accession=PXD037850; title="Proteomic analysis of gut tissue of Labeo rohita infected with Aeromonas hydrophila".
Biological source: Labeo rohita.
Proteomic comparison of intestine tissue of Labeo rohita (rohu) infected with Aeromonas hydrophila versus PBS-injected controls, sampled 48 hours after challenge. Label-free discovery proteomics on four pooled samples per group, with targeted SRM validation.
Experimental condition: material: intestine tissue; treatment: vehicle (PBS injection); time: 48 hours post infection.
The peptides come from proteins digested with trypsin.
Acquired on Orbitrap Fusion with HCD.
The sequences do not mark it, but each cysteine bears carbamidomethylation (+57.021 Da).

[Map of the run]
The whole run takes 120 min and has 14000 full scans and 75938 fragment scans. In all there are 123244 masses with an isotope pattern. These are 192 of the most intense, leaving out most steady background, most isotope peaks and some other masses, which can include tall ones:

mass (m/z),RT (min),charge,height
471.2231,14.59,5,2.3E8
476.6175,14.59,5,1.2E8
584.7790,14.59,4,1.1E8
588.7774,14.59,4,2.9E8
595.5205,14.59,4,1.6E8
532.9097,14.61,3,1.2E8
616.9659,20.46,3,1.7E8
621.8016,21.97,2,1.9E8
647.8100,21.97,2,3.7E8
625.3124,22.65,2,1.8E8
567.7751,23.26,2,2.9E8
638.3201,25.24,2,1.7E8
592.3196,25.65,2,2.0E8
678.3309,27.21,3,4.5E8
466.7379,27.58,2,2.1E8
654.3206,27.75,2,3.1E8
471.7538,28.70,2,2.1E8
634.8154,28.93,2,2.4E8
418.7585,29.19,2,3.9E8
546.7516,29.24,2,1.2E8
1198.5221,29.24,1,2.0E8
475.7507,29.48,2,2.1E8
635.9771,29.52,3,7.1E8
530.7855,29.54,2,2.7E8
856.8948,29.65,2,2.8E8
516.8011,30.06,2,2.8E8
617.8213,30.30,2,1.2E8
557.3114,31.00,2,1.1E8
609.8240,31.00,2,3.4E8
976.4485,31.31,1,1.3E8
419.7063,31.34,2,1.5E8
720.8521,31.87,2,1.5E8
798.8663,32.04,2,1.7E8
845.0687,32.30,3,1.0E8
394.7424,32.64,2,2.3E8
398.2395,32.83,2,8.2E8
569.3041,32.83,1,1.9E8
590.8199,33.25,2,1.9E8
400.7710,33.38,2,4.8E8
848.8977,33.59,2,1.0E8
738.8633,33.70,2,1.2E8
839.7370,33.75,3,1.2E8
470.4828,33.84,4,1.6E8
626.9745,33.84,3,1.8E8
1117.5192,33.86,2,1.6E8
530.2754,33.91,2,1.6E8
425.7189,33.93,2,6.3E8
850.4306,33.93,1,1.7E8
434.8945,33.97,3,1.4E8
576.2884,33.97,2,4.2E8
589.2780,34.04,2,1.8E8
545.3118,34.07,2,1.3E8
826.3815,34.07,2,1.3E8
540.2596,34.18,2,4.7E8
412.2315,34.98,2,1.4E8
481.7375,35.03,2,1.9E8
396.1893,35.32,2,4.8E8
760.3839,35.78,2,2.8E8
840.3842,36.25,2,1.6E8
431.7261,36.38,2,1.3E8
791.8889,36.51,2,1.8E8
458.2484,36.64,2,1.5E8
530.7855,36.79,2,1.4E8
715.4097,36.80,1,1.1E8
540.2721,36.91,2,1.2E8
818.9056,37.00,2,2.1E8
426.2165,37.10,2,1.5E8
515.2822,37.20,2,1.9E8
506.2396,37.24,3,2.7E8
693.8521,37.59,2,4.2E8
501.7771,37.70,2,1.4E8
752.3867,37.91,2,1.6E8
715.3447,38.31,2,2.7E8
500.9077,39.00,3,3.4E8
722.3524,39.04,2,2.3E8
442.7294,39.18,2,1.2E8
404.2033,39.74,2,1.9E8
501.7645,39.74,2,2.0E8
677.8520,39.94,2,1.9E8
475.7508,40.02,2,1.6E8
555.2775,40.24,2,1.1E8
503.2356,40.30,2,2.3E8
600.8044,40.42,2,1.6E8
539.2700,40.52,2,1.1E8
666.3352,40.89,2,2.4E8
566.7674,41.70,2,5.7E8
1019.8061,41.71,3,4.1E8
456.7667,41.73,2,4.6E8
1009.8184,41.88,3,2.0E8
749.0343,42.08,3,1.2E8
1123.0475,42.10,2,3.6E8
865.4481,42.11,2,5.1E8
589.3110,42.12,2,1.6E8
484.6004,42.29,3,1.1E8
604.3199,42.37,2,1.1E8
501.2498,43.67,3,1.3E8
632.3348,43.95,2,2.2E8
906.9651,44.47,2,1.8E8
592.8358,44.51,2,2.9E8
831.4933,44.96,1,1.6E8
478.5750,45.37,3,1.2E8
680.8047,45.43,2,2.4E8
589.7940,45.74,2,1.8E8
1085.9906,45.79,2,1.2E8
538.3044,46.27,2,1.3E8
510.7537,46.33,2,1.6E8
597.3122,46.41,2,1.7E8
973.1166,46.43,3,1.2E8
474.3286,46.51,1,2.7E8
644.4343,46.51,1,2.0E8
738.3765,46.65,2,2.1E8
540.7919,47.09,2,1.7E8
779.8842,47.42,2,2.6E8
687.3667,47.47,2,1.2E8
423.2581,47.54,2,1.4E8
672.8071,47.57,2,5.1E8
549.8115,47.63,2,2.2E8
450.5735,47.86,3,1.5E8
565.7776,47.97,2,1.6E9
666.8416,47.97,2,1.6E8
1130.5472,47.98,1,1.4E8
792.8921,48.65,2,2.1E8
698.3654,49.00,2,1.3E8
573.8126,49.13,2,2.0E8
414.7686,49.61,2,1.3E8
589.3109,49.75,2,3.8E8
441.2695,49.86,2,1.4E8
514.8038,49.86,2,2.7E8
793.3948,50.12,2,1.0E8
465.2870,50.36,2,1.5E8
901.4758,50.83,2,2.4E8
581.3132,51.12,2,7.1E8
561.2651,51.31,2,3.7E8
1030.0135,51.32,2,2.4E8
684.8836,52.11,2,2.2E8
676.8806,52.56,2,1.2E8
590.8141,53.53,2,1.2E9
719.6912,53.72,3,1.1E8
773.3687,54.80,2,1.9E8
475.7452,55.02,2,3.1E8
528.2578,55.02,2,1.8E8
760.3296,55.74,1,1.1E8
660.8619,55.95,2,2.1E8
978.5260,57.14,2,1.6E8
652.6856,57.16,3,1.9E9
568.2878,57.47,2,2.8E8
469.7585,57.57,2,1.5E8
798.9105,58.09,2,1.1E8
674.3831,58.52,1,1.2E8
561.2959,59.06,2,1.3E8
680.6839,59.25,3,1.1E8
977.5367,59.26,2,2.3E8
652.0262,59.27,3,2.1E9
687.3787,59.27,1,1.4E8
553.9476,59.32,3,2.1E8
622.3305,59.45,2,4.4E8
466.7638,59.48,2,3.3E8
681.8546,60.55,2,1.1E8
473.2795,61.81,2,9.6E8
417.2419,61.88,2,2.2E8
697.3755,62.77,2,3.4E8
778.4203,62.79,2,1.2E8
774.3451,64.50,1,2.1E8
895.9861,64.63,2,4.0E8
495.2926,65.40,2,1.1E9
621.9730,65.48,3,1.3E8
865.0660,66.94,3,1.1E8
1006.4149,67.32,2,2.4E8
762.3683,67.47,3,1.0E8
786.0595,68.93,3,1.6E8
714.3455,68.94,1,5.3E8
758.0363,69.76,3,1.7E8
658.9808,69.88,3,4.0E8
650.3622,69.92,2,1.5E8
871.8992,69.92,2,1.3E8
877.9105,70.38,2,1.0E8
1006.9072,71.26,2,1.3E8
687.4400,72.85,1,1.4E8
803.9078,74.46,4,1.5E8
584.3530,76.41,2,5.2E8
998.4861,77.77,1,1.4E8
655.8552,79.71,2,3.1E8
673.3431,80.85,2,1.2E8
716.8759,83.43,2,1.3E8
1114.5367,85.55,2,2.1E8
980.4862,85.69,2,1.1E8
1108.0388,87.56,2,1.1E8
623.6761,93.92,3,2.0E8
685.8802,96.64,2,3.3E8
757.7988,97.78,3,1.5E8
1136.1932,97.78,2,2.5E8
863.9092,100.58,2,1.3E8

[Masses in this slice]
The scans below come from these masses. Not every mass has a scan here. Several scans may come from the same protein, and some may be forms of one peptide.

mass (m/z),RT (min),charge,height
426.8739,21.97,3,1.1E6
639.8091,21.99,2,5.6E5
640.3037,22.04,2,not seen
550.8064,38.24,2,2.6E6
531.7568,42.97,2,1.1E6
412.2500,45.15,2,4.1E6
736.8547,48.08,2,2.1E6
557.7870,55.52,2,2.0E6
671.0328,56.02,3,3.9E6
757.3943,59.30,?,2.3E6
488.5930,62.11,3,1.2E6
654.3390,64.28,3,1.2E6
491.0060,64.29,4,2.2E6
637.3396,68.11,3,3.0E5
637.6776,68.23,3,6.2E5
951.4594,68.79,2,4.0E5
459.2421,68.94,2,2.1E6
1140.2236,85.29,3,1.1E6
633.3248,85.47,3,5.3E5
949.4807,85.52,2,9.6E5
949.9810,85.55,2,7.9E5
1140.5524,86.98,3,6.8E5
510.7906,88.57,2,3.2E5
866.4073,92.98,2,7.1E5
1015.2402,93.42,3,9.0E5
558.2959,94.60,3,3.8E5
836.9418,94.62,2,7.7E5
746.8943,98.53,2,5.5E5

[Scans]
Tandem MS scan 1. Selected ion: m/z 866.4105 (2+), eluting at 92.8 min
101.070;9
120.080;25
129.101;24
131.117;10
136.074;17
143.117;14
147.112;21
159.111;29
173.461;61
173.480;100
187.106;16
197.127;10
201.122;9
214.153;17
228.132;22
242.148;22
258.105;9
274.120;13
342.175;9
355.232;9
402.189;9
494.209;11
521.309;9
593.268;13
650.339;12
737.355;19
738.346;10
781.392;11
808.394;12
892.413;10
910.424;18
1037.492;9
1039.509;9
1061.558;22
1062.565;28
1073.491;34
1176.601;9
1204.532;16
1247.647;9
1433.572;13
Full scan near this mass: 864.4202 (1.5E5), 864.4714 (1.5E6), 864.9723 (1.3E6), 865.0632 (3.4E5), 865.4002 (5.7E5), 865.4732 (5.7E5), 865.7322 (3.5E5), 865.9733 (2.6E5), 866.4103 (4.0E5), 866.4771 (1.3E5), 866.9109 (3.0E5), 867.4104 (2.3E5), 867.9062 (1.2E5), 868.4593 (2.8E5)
Identified fragments: {"1073.491": "y8+", "159.111": "a2+", "120.080": "Imm-F", "129.101": "y1-H2O+", "147.112": "y1+", "910.424": "y7+", "136.074": "Imm-Y", "187.106": "b2+", "1204.532": "y9+", "650.339": "y5+", "781.392": "y6+", "892.413": "y7-H2O+", "521.309": "y4+", "342.175": "LNN internal"}
Putative peptide: SVLNNMYEMENFLK
Confidence: 99%
Protein: Flavin reductase (NADPH)-like protein (ROHU_023382, A0A498MS32)

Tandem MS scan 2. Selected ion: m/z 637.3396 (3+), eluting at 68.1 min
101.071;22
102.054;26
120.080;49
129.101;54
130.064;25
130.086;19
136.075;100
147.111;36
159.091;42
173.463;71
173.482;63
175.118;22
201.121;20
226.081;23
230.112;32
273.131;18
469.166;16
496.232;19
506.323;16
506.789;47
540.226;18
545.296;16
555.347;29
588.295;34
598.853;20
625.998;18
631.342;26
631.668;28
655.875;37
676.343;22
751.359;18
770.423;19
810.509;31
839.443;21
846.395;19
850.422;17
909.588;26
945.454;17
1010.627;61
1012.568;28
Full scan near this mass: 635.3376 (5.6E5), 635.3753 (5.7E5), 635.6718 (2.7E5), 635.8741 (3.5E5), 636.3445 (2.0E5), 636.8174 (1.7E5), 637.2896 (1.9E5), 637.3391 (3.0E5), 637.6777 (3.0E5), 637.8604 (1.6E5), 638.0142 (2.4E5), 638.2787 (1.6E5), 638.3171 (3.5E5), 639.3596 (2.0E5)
Identified fragments: {"1010.627": "y9+", "129.101": "y1-H2O+", "159.091": "Imm-W", "655.875": "y11++", "147.111": "y1+", "810.509": "y7+", "555.347": "y5+", "631.668": "prec-NH3+++", "631.342": "prec-H2O+++", "909.588": "y8+", "102.054": "Imm-E", "226.081": "b2-NH3+", "101.071": "a1+", "598.853": "y10++", "130.086": "y1-NH3+", "469.166": "b4-H2O+"}
Putative peptide: QNEDINWTVVRPPTLK
Confidence: 90%
Protein: a variant or close relative of Flavin reductase (NADPH)-like protein (ROHU_023382, A0A498MS32)

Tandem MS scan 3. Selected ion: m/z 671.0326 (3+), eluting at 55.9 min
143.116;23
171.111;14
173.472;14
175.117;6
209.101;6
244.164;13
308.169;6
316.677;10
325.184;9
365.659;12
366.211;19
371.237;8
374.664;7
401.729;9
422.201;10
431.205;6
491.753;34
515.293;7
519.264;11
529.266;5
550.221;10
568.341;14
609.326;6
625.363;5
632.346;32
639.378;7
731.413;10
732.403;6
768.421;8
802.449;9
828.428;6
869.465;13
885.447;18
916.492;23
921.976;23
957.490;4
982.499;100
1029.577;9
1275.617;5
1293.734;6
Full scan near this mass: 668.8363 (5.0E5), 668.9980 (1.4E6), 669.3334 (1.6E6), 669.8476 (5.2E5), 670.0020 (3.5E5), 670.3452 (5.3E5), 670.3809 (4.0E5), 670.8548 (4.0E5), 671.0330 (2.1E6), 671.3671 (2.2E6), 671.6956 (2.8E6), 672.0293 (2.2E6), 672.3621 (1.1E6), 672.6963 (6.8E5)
Identified fragments: {"982.499": "y10+", "491.753": "y10++", "632.346": "b6+", "143.116": "AV-CO internal", "916.492": "b9+", "366.211": "b7++", "885.447": "y9+", "171.111": "AV internal", "519.264": "b5+", "731.413": "b7+", "316.677": "b6++", "802.449": "b8+", "401.729": "b8++", "325.184": "PNL internal", "1029.577": "b10+", "371.237": "y3+", "515.293": "b10++", "308.169": "b3+", "828.428": "y8+", "175.117": "y1+", "209.101": "b2+"}
Putative peptide: HAVPNLVANLPGGGQSQPVR
Confidence: 99%
Protein: Catenin delta-1 (H4Q32_004985, A0ABQ8MZP7)

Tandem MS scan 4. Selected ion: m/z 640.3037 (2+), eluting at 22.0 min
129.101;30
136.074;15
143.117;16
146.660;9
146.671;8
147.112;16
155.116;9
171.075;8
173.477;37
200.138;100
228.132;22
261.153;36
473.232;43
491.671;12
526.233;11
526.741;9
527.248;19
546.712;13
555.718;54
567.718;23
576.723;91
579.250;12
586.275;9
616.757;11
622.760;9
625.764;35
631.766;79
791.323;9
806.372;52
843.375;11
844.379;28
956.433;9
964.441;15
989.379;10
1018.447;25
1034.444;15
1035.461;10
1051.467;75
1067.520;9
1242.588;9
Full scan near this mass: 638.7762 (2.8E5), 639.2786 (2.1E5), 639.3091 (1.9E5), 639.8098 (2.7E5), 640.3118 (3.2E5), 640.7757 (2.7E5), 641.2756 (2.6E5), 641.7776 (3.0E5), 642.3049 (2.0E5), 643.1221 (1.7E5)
Identified fragments: {"200.138": "a2+", "1051.467": "y9+", "806.372": "b7+", "473.232": "y4+", "261.153": "y2+", "129.101": "y1-H2O+", "1018.447": "b9+", "228.132": "b2+", "147.112": "y1+", "136.074": "Imm-Y", "964.441": "y8+", "1034.444": "y9-NH3+"}
Putative peptide: NISYGRDPDNK via the M+1 peak
Confidence: 90%
Protein: Catenin delta-1 (H4Q32_004985, A0ABQ8MZP7)

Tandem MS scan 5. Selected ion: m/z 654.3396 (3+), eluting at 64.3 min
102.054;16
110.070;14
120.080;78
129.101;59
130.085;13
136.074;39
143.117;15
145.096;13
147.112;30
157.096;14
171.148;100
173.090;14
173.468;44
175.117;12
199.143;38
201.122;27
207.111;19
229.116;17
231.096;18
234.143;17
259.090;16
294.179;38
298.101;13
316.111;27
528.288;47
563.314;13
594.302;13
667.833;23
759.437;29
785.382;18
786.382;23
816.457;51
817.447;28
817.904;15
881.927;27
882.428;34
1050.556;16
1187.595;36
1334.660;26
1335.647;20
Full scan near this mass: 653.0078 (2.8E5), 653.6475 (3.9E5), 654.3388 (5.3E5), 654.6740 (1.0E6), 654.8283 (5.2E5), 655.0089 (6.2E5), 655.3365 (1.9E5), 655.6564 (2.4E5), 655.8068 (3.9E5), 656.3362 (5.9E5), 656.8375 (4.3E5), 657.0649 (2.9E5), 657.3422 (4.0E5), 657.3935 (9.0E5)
Identified fragments: {"171.148": "a2+", "120.080": "Imm-F", "129.101": "y1-H2O+", "528.288": "y4+", "199.143": "b2+", "294.179": "y2+", "1187.595": "y10+", "882.428": "y15++ isotope", "147.112": "y1+", "881.927": "y15++", "316.111": "EAD internal", "201.122": "SL internal", "1334.660": "y11+", "667.833": "y11++", "229.116": "VE internal", "102.054": "Imm-E", "110.070": "Imm-H", "298.101": "EAD-H2O internal", "130.085": "y1-NH3+", "594.302": "y10++"}
Putative peptide: VVEADIFSEDSLKPHFK
Confidence: 90%
Protein: Flavin reductase (NADPH)-like protein (ROHU_023382, A0A498MS32)

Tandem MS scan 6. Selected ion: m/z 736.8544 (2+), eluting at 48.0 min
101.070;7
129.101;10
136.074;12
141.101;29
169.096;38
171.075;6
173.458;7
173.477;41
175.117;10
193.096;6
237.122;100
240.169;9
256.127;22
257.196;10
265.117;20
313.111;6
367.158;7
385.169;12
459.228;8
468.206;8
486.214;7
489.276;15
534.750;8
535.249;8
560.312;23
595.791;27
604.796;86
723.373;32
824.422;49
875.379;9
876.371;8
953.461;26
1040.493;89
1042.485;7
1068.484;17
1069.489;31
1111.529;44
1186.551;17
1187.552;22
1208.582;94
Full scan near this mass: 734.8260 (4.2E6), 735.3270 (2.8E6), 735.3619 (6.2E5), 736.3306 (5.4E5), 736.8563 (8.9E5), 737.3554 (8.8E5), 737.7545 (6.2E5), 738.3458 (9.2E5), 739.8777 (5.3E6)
Identified fragments: {"237.122": "a2+", "1208.582": "y11+", "1040.493": "y9+", "604.796": "y11++", "824.422": "y7+", "1111.529": "y10+", "169.096": "PA internal", "723.373": "y6+", "141.101": "PA-CO internal", "595.791": "y11-H2O++", "953.461": "y8+", "560.312": "y5+", "256.127": "PAS internal", "265.117": "b2+", "489.276": "y4+", "136.074": "Imm-Y", "385.169": "PASE internal", "175.117": "y1+", "486.214": "PASET internal"}
Putative peptide: TYPASETYASLNR
Confidence: 99%
Protein: Catenin delta-1 (H4Q32_004985, A0ABQ8MZP7)

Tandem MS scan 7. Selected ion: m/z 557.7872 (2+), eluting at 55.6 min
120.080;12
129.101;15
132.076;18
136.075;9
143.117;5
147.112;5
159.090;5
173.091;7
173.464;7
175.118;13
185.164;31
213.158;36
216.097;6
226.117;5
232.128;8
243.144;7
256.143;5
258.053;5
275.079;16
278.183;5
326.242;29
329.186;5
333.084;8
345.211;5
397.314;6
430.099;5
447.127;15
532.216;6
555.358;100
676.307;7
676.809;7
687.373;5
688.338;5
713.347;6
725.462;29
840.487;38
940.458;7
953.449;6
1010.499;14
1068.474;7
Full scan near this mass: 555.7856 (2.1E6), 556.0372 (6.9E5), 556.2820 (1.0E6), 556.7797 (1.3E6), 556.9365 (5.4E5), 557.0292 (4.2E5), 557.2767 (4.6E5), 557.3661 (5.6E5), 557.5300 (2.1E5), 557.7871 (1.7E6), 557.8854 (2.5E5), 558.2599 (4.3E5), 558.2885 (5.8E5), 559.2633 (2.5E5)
Identified fragments: {"555.358": "y5+", "840.487": "y8+", "213.158": "LV internal", "185.164": "LV-CO internal", "725.462": "y7+", "275.079": "b2+", "447.127": "b4+", "175.118": "y1+", "333.084": "CDG internal", "940.458": "b9+", "430.099": "b4-NH3+", "278.183": "y5++", "258.053": "b2-NH3+"}
Putative peptide: NCDGIPALVR
Confidence: 99%
Protein: Catenin delta-1 (H4Q32_004985, A0ABQ8MZP7)

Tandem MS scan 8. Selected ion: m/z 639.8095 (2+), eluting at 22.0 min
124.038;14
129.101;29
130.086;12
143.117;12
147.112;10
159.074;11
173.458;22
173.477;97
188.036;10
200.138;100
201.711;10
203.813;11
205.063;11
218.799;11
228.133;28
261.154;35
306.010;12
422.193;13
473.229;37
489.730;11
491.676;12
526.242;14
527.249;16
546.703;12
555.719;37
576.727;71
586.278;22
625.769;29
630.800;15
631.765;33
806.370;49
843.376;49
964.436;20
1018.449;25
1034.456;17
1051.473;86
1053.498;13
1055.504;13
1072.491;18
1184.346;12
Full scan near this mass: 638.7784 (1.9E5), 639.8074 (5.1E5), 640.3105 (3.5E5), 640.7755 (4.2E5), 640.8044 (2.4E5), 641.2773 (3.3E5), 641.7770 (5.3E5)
Identified fragments: {"200.138": "a2+", "1051.473": "y9+", "806.370": "b7+", "473.229": "y4+", "261.154": "y2+", "129.101": "y1-H2O+", "228.133": "b2+", "1018.449": "b9+", "964.436": "y8+", "1034.456": "y9-NH3+", "630.800": "prec-H2O++", "526.242": "y9++", "130.086": "y1-NH3+", "147.112": "y1+"}
Putative peptide: NISYGRDPDNK
Confidence: 99%
Protein: Catenin delta-1 (H4Q32_004985, A0ABQ8MZP7)

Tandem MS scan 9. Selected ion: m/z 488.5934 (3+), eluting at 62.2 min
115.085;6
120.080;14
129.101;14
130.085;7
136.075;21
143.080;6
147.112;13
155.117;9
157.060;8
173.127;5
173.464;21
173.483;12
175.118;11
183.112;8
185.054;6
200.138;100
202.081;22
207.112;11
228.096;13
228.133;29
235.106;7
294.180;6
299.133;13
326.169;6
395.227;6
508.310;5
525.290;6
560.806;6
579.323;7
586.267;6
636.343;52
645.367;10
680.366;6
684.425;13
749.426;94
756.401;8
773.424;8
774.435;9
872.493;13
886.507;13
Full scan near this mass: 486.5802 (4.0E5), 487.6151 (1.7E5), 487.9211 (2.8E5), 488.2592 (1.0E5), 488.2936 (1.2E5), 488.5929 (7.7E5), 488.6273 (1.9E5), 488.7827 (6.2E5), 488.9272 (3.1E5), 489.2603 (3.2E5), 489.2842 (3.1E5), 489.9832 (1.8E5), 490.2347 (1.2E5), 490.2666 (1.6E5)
Identified fragments: {"202.081": "b2+", "136.075": "Imm-Y", "129.101": "y1-H2O+", "120.080": "Imm-F", "886.507": "y7+", "147.112": "y1+", "645.367": "y5+", "773.424": "y6+", "756.401": "y6-NH3+", "130.085": "y1-NH3+", "395.227": "y3+", "560.806": "y9++", "525.290": "y8++", "185.054": "b2-NH3+", "294.180": "y2+", "508.310": "y4+"}
Putative peptide: SNAAAYLQHLTFK
Confidence: 99%
Protein: Catenin delta-1 (H4Q32_004985, A0ABQ8MZP7)

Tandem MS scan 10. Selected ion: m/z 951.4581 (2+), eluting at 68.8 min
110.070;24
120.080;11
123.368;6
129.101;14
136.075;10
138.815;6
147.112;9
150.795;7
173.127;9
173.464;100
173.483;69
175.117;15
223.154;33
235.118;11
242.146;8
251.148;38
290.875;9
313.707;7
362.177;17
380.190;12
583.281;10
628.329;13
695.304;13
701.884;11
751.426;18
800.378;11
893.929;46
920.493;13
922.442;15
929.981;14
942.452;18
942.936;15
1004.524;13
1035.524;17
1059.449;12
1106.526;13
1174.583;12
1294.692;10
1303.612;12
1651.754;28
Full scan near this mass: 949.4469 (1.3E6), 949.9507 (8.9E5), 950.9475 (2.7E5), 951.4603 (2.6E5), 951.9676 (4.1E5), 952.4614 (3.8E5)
Identified fragments: {"251.148": "b2+", "223.154": "a2+", "1651.754": "y14+", "110.070": "Imm-H", "942.452": "prec-H2O++", "1035.524": "y9+", "362.177": "b3-H2O+", "175.117": "y1+", "942.936": "prec-NH3++", "922.442": "y8+", "695.304": "b5+", "380.190": "b3+"}
Putative peptide: HLEWETALTNTTGCLR
Confidence: 90%
Protein: Catenin delta-1 (H4Q32_004985, A0ABQ8MZP7)

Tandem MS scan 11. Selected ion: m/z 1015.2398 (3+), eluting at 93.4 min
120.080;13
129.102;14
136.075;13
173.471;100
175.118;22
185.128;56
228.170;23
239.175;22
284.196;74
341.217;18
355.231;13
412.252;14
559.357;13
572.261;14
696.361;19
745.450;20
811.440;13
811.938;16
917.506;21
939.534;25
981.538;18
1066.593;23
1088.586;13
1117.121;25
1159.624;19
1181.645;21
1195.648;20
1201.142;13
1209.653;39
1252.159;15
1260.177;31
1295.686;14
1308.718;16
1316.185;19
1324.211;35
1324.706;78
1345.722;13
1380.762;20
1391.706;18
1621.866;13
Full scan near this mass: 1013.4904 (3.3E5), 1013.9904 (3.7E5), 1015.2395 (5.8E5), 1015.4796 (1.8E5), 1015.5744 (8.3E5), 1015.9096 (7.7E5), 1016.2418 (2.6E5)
Identified fragments: {"1324.706": "y26++ isotope", "284.196": "b3+", "185.128": "b2+", "1209.653": "y23++", "1324.211": "y26++", "1260.177": "y24++", "939.534": "y9+", "1117.121": "y21++", "1066.593": "y20++", "175.118": "y1+", "917.506": "y17++", "1195.648": "y11+", "745.450": "y7+", "1380.762": "y27++", "981.538": "y18++", "341.217": "QLV internal", "811.938": "y15++ isotope", "1308.718": "y12+", "412.252": "GLQL internal", "1295.686": "y25++", "355.231": "LQL internal", "1201.142": "y23-NH3++", "1621.866": "y15+", "811.440": "y15++", "559.357": "y5+"}
Putative peptide: IAVLGATGQTGLQLVNQALQQGHSVTAIVR
Confidence: 99%
Protein: Flavin reductase (NADPH)-like protein (ROHU_023382, A0A498MS32)

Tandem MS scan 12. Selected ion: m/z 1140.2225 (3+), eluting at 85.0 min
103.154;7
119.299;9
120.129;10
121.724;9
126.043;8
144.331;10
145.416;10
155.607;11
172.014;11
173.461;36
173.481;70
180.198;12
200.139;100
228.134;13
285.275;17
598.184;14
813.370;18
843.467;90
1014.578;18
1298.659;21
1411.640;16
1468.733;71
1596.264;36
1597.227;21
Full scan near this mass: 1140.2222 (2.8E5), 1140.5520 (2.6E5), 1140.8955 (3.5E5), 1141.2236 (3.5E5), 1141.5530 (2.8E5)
Identified fragments: {"200.139": "a2+", "843.467": "y8+", "1468.733": "b13+", "1596.264": "y29++", "228.134": "b2+"}
Putative peptide: NIPTTANEFLTHEGYYVPDENGLPIGQSVSR
Confidence: 60%
Protein: Flavin reductase (NADPH)-like protein (ROHU_023382, A0A498MS32), if the peptide is right

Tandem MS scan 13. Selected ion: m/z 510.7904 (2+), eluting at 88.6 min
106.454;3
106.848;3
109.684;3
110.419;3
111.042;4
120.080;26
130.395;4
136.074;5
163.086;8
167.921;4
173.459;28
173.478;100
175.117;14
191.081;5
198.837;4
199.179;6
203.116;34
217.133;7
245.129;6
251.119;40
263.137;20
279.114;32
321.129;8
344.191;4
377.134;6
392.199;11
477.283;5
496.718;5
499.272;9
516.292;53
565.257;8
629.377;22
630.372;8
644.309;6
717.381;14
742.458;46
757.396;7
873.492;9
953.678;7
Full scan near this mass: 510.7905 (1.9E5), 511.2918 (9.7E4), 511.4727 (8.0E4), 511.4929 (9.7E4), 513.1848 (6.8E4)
Identified fragments: {"516.292": "y4+", "742.458": "y6+", "251.119": "a2+", "279.114": "b2+", "120.080": "Imm-F", "629.377": "y5+", "175.117": "y1+", "392.199": "b3+", "873.492": "y7+", "217.133": "ML-CO internal", "245.129": "ML internal"}
Putative peptide: FMLLPMIR
Confidence: 99%
Protein: Flavin reductase (NADPH)-like protein (ROHU_023382, A0A498MS32)

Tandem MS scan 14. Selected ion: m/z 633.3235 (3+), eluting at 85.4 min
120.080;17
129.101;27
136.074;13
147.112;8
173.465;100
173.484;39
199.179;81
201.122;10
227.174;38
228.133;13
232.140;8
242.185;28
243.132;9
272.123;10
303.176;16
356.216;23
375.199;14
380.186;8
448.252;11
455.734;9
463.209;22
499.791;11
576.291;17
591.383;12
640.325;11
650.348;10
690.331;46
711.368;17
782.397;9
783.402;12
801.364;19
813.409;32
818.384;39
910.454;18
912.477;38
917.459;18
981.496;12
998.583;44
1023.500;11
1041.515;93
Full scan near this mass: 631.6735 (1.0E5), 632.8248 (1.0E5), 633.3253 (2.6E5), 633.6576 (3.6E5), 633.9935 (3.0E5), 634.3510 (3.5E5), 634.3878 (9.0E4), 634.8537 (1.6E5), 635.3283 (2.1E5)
Identified fragments: {"690.331": "y6+", "818.384": "y7+", "463.209": "y4+", "801.364": "y7-NH3+", "910.454": "b10+", "917.459": "y8+", "711.368": "b7+", "576.291": "y5+", "303.176": "y3+", "228.133": "GAV internal", "981.496": "b11+", "640.325": "b6+", "272.123": "EAA internal", "782.397": "b8+", "232.140": "y2+", "380.186": "b4-H2O+"}
Putative peptide: NPSVLEAAAGAVQNLCAGR
Confidence: 99%
Protein: Catenin delta-1 (H4Q32_004985, A0ABQ8MZP7)

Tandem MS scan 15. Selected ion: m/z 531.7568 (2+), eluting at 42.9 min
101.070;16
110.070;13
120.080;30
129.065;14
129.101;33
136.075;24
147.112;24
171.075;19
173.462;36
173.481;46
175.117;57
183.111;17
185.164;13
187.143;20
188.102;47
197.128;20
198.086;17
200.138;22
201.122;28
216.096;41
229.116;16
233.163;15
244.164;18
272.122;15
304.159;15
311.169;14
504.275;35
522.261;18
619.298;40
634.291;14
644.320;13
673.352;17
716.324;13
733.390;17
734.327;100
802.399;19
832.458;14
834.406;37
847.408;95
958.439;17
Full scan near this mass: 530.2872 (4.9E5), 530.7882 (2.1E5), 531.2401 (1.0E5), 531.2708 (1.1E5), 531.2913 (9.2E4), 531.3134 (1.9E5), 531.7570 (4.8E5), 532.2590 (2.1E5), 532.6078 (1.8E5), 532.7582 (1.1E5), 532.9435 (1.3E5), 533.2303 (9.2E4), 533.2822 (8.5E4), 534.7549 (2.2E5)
Identified fragments: {"734.327": "y6+", "847.408": "y7+", "175.117": "y1+", "188.102": "a2+", "216.096": "b2+", "619.298": "y5+", "504.275": "y4+", "201.122": "LD-CO internal", "198.086": "b2-H2O+", "229.116": "LD internal", "311.169": "b3-H2O+"}
Putative peptide: NTLDDTLDR
Confidence: 99%
Protein: Catenin delta-1 (H4Q32_004985, A0ABQ8MZP7)

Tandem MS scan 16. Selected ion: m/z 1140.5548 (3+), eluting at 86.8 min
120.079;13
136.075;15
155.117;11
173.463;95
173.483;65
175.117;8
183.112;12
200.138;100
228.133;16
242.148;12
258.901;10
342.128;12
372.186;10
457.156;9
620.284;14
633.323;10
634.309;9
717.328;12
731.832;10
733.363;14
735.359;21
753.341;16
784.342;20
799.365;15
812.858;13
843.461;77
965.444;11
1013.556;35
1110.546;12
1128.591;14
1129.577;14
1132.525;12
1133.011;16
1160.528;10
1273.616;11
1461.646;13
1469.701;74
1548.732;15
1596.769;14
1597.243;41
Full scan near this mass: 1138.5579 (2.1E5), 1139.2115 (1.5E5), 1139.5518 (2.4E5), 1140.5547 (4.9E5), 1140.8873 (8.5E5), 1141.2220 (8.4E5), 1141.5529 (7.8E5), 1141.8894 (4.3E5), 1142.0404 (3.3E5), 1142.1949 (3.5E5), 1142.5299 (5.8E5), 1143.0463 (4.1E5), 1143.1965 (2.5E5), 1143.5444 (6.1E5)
Identified fragments: {"200.138": "a2+", "843.461": "y8+", "1469.701": "y14+", "1013.556": "y10+", "735.359": "y14++", "228.133": "b2+", "136.075": "Imm-Y", "1128.591": "y11+", "1596.769": "y29++", "120.079": "Imm-F", "342.128": "PDE internal", "633.323": "y6+", "372.186": "GQSV internal", "457.156": "PDEN[+0.9840] internal", "175.117": "y1+"}
Putative peptide: NIPTTANEFLTHEGYYVPDEN[+0.9840]GLPIGQSVSR
Confidence: 60%
Protein: Flavin reductase (NADPH)-like protein (ROHU_023382, A0A498MS32), if the peptide is right

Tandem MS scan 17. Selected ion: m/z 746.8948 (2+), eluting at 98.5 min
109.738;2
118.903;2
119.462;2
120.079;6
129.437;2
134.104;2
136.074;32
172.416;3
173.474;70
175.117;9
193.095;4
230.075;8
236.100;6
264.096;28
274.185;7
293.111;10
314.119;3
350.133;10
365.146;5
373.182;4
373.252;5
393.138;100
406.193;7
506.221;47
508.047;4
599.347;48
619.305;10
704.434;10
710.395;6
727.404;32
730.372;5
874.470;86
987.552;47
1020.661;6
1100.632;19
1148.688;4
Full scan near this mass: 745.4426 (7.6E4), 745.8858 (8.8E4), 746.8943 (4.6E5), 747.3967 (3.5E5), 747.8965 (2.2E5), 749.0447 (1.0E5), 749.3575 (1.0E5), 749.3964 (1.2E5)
Identified fragments: {"393.138": "b3+", "874.470": "y7+", "599.347": "y5+", "987.552": "y8+", "506.221": "b4+", "727.404": "y6+", "136.074": "Imm-Y", "264.096": "b2+", "1100.632": "y9+", "293.111": "YE internal", "619.305": "b5+", "175.117": "y1+", "406.193": "YEL internal", "274.185": "y2+", "236.100": "a2+", "120.079": "Imm-F", "373.252": "y3+", "365.146": "a3+", "373.182": "FQP internal"}
Putative peptide: [+43.0058]-GYELLFQPEVVR
Confidence: 85%
Protein: Catenin delta-1 (H4Q32_004985, A0ABQ8MZP7)

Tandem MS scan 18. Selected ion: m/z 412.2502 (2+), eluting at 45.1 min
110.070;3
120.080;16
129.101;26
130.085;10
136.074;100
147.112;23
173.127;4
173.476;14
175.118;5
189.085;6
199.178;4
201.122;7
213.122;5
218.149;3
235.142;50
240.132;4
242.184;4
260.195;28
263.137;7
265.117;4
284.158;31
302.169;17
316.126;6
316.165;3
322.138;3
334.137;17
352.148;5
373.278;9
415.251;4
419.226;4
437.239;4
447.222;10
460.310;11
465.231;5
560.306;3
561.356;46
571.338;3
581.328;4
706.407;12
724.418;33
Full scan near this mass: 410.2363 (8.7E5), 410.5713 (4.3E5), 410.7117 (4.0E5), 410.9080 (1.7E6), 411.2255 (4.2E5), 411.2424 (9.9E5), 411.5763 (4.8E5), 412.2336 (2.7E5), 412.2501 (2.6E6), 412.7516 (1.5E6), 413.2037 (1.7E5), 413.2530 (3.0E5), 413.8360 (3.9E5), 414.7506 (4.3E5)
Identified fragments: {"136.074": "Imm-Y", "235.142": "a2+", "561.356": "y5+", "724.418": "y6+", "284.158": "TSL-H2O internal", "260.195": "y2+", "129.101": "y1-H2O+", "147.112": "y1+", "334.137": "YTS-H2O internal", "302.169": "TSL internal", "706.407": "y6-H2O+", "460.310": "y4+", "130.085": "y1-NH3+", "373.278": "y3+", "201.122": "SL internal", "263.137": "b2+", "189.085": "TS internal", "352.148": "YTS internal", "465.231": "YTSL internal", "173.127": "SL-CO internal", "242.184": "y2-H2O+", "265.117": "YT internal", "415.251": "TSLL internal"}
Putative peptide: VYTSLLK
Confidence: 99%
Protein: Catenin delta-1 (H4Q32_004985, A0ABQ8MZP7)

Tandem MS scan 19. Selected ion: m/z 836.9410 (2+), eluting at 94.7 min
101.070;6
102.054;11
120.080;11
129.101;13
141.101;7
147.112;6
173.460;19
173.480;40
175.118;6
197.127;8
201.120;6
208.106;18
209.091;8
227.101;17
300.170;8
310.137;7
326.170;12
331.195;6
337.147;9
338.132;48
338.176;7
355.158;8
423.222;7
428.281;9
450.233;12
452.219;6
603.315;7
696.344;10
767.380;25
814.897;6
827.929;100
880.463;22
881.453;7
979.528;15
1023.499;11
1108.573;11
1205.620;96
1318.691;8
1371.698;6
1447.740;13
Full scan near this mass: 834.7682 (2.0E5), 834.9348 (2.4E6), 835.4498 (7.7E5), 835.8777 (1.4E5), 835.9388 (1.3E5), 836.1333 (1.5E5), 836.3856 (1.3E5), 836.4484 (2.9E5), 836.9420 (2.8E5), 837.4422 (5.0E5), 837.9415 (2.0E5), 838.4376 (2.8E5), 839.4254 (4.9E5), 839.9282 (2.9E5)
Identified fragments: {"827.929": "prec-H2O++", "1205.620": "y10+", "338.132": "b3-NH3+", "767.380": "y6+", "880.463": "y7+", "208.106": "b2-H2O+", "227.101": "PE internal", "979.528": "y8+", "1447.740": "y12+", "450.233": "b4-H2O+", "326.170": "PEV internal", "1108.573": "b10+", "102.054": "Imm-E", "696.344": "y5+", "337.147": "b3-H2O+", "1318.691": "y11+", "209.091": "b2-NH3+", "355.158": "b3+", "603.315": "y10++", "338.176": "y2+", "452.219": "y3+", "175.118": "y1+", "101.070": "a1+"}
Putative peptide: QPELPEVIAMLNYR
Confidence: 99%
Protein: Catenin delta-1 (H4Q32_004985, A0ABQ8MZP7)

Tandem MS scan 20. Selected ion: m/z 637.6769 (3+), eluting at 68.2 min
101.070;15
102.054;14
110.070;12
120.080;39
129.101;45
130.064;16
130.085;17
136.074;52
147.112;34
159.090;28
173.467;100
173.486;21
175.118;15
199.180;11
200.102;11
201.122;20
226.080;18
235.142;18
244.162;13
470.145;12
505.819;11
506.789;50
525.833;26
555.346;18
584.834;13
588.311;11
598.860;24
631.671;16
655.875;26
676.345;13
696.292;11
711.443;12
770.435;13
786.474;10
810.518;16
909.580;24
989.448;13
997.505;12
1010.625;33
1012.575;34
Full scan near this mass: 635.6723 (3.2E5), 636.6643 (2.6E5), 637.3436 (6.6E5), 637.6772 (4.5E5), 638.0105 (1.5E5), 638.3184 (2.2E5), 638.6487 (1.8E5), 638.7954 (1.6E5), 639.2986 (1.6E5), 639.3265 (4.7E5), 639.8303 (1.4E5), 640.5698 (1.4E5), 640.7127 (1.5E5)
Identified fragments: {"129.101": "y1-H2O+", "147.112": "y1+", "1010.625": "y9+", "159.090": "Imm-W", "655.875": "y11++", "598.860": "y10++", "909.580": "y8+", "555.346": "y5+", "226.080": "b2-NH3+", "130.085": "y1-NH3+", "631.671": "prec-NH3+++", "810.518": "y7+", "101.070": "a1+", "102.054": "Imm-E", "470.145": "b4-NH3+", "711.443": "y6+", "505.819": "y9++", "696.292": "b6-H2O+"}
Putative peptide: QNEDINWTVVRPPTLK via the M+1 peak
Confidence: 99%
Protein: a variant or close relative of Flavin reductase (NADPH)-like protein (ROHU_023382, A0A498MS32)

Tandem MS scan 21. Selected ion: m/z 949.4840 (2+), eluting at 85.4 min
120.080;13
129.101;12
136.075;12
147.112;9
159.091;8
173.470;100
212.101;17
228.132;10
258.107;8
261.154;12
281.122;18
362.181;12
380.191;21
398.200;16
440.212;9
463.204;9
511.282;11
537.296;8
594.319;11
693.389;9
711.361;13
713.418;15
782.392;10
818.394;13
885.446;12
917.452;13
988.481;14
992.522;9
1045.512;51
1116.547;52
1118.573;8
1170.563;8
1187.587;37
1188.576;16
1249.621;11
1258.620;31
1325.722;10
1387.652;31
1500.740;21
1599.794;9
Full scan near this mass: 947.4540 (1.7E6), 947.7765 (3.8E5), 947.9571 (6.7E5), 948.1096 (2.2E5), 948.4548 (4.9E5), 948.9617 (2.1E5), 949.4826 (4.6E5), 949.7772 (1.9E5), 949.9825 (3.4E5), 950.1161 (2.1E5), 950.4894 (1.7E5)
The same neutral mass as scan 14, at another charge and at about the same time. Shared peaks include scan 14's b7+, b8+, y4+, y7+ and y8+.
Identified fragments: {"1116.547": "y11+", "1045.512": "y10+", "1187.587": "y12+", "1258.620": "y13+", "1387.652": "y14+", "1500.740": "y15+", "380.191": "b4-H2O+", "281.122": "b3-H2O+", "212.101": "b2+", "398.200": "b4+", "988.481": "y9+", "818.394": "y7+", "711.361": "b7+", "917.452": "y8+", "511.282": "b5+", "782.392": "b8+", "228.132": "VQ internal", "463.204": "y4+", "1170.563": "y12-NH3+"}
Putative peptide: NPSVLEAAAGAVQNLCAGR
Confidence: 99%
Protein: Catenin delta-1 (H4Q32_004985, A0ABQ8MZP7)

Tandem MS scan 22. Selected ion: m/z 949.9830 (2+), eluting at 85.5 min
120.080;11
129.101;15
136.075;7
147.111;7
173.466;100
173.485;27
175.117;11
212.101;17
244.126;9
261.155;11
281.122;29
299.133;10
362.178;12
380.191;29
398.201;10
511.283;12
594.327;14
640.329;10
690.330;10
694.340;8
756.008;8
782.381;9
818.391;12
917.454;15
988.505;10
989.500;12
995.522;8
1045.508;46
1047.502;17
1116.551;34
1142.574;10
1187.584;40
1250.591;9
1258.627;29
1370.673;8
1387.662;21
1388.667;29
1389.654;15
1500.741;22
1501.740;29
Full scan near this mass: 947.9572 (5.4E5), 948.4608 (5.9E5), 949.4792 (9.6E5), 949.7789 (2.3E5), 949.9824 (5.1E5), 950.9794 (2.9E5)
Identified fragments: {"1045.508": "y10+", "1187.584": "y12+", "1116.551": "y11+", "281.122": "b3-H2O+", "1388.667": "y14+ isotope", "1258.627": "y13+", "380.191": "b4-H2O+", "1501.740": "y15+ isotope", "1500.741": "y15+", "1387.662": "y14+", "212.101": "b2+", "917.454": "y8+", "511.283": "b5+", "818.391": "y7+", "175.117": "y1+", "640.329": "b6+", "398.201": "b4+", "299.133": "b3+", "690.330": "y6+", "694.340": "y14++"}
Putative peptide: NPSVLEAAAGAVQNLCAGR via the M+1 peak
Confidence: 99%
Protein: Catenin delta-1 (H4Q32_004985, A0ABQ8MZP7)

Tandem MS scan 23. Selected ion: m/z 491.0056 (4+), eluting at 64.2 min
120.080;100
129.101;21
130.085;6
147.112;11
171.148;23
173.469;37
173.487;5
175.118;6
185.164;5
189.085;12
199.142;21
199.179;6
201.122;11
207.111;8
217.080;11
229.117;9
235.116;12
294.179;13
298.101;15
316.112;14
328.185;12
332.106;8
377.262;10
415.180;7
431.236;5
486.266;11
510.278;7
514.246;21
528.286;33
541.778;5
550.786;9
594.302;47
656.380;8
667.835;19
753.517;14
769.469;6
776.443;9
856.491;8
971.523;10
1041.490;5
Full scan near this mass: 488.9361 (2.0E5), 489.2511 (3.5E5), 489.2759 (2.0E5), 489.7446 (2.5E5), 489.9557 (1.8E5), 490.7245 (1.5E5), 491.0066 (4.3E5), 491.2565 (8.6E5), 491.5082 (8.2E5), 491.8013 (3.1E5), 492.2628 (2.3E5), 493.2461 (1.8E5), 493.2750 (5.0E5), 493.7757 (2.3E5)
Same neutral mass as scan 5, at another charge and at about the same time. Recurring here: that scan's b2+, y1+, y2+, y4+, y10++ and y11++.
Identified fragments: {"120.080": "Imm-F", "594.302": "y10++", "528.286": "y4+", "171.148": "a2+", "514.246": "b5+", "129.101": "y1-H2O+", "199.142": "b2+", "667.835": "y11++", "298.101": "EAD-H2O internal", "316.112": "EAD internal", "294.179": "y2+", "235.116": "PH internal", "328.185": "b3+", "189.085": "SE-CO internal", "147.112": "y1+", "486.266": "y8++", "201.122": "SL internal", "217.080": "SE internal", "971.523": "y8+", "229.117": "VE internal", "550.786": "y9++", "856.491": "y7+", "656.380": "y5+", "332.106": "SED internal", "415.180": "VEAD internal", "510.278": "y4-H2O+", "130.085": "y1-NH3+", "769.469": "y6+", "431.236": "y3+", "541.778": "y9-H2O++"}
Putative peptide: VVEADIFSEDSLKPHFK
Confidence: 99%
Protein: Flavin reductase (NADPH)-like protein (ROHU_023382, A0A498MS32)

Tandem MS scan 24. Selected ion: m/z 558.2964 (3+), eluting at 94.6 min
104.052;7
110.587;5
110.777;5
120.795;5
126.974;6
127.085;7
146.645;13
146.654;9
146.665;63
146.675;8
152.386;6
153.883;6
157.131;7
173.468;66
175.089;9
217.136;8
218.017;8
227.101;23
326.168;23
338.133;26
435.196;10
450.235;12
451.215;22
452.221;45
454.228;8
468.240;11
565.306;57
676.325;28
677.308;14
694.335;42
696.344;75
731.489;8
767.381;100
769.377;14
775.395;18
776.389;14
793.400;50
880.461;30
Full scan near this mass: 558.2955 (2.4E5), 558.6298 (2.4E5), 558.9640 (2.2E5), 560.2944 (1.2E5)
The same neutral mass as scan 19, in a different charge state and at about the same time. Shared peaks include that scan's y3+, y5+, y6+ and y7+.
Identified fragments: {"767.381": "y6+", "696.344": "y5+", "565.306": "y4+", "793.400": "b7+", "452.221": "y3+", "694.335": "b6+", "880.461": "y7+", "676.325": "b6-H2O+", "338.133": "b3-NH3+", "227.101": "PE internal", "326.168": "PEV internal", "451.215": "b4-NH3+", "775.395": "b7-H2O+", "677.308": "b6-NH3+", "450.235": "b4-H2O+", "468.240": "b4+", "435.196": "y3-NH3+", "104.052": "Imm-M"}
Putative peptide: QPELPEVIAMLNYR
Confidence: 99%
Protein: Catenin delta-1 (H4Q32_004985, A0ABQ8MZP7)

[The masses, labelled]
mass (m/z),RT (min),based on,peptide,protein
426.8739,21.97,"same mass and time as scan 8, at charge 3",NISYGRDPDNK,Catenin delta-1 (A0ABQ8MZP7)
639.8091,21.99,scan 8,NISYGRDPDNK,Catenin delta-1 (A0ABQ8MZP7)
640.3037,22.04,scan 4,NISYGRDPDNK via the M+1 peak,Catenin delta-1 (A0ABQ8MZP7)
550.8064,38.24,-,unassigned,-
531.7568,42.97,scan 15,NTLDDTLDR,Catenin delta-1 (A0ABQ8MZP7)
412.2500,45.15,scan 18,VYTSLLK,Catenin delta-1 (A0ABQ8MZP7)
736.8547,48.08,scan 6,TYPASETYASLNR,Catenin delta-1 (A0ABQ8MZP7)
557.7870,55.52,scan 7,NCDGIPALVR,Catenin delta-1 (A0ABQ8MZP7)
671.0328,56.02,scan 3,HAVPNLVANLPGGGQSQPVR,Catenin delta-1 (A0ABQ8MZP7)
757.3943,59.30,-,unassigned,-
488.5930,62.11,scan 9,SNAAAYLQHLTFK,Catenin delta-1 (A0ABQ8MZP7)
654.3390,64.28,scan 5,VVEADIFSEDSLKPHFK,Flavin reductase (NADPH)-like protein (A0A498MS32)
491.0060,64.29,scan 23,VVEADIFSEDSLKPHFK,Flavin reductase (NADPH)-like protein (A0A498MS32)
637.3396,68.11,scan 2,QNEDINWTVVRPPTLK,a variant or close relative of Flavin reductase (NADPH)-like protein (A0A498MS32)
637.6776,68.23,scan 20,QNEDINWTVVRPPTLK via the M+1 peak,a variant or close relative of Flavin reductase (NADPH)-like protein (A0A498MS32)
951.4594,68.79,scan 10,HLEWETALTNTTGCLR,Catenin delta-1 (A0ABQ8MZP7)
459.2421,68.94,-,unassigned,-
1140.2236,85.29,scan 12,NIPTTANEFLTHEGYYVPDENGLPIGQSVSR (uncertain),"Flavin reductase (NADPH)-like protein (A0A498MS32), if the peptide is right"
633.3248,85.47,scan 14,NPSVLEAAAGAVQNLCAGR,Catenin delta-1 (A0ABQ8MZP7)
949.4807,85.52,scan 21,NPSVLEAAAGAVQNLCAGR,Catenin delta-1 (A0ABQ8MZP7)
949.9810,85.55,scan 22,NPSVLEAAAGAVQNLCAGR via the M+1 peak,Catenin delta-1 (A0ABQ8MZP7)
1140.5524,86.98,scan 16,NIPTTANEFLTHEGYYVPDEN[+0.9840]GLPIGQSVSR (uncertain),"Flavin reductase (NADPH)-like protein (A0A498MS32), if the peptide is right"
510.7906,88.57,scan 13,FMLLPMIR,Flavin reductase (NADPH)-like protein (A0A498MS32)
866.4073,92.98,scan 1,SVLNNMYEMENFLK,Flavin reductase (NADPH)-like protein (A0A498MS32)
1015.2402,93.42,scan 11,IAVLGATGQTGLQLVNQALQQGHSVTAIVR,Flavin reductase (NADPH)-like protein (A0A498MS32)
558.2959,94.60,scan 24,QPELPEVIAMLNYR,Catenin delta-1 (A0ABQ8MZP7)
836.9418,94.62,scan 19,QPELPEVIAMLNYR,Catenin delta-1 (A0ABQ8MZP7)
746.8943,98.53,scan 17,[+43.0058]-GYELLFQPEVVR,Catenin delta-1 (A0ABQ8MZP7)

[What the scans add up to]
- Scans 1, 2, 5, 11, 13, 20 and 23: 5 peptides of Flavin reductase (NADPH)-like protein (ROHU_023382, A0A498MS32) or of its close relatives. Scans 12 and 16 may belong here too.
- Scans 3, 4, 6, 7, 8, 9, 10, 14, 15, 17, 18, 19, 21, 22 and 24: 11 peptides of Catenin delta-1 (H4Q32_004985, A0ABQ8MZP7). These scans cover residues 179-191, 342-355, 361-373, 411-421, 426-435, 500-515, 628-646, 650-668, 723-742 and 880-888 of its 933 residues.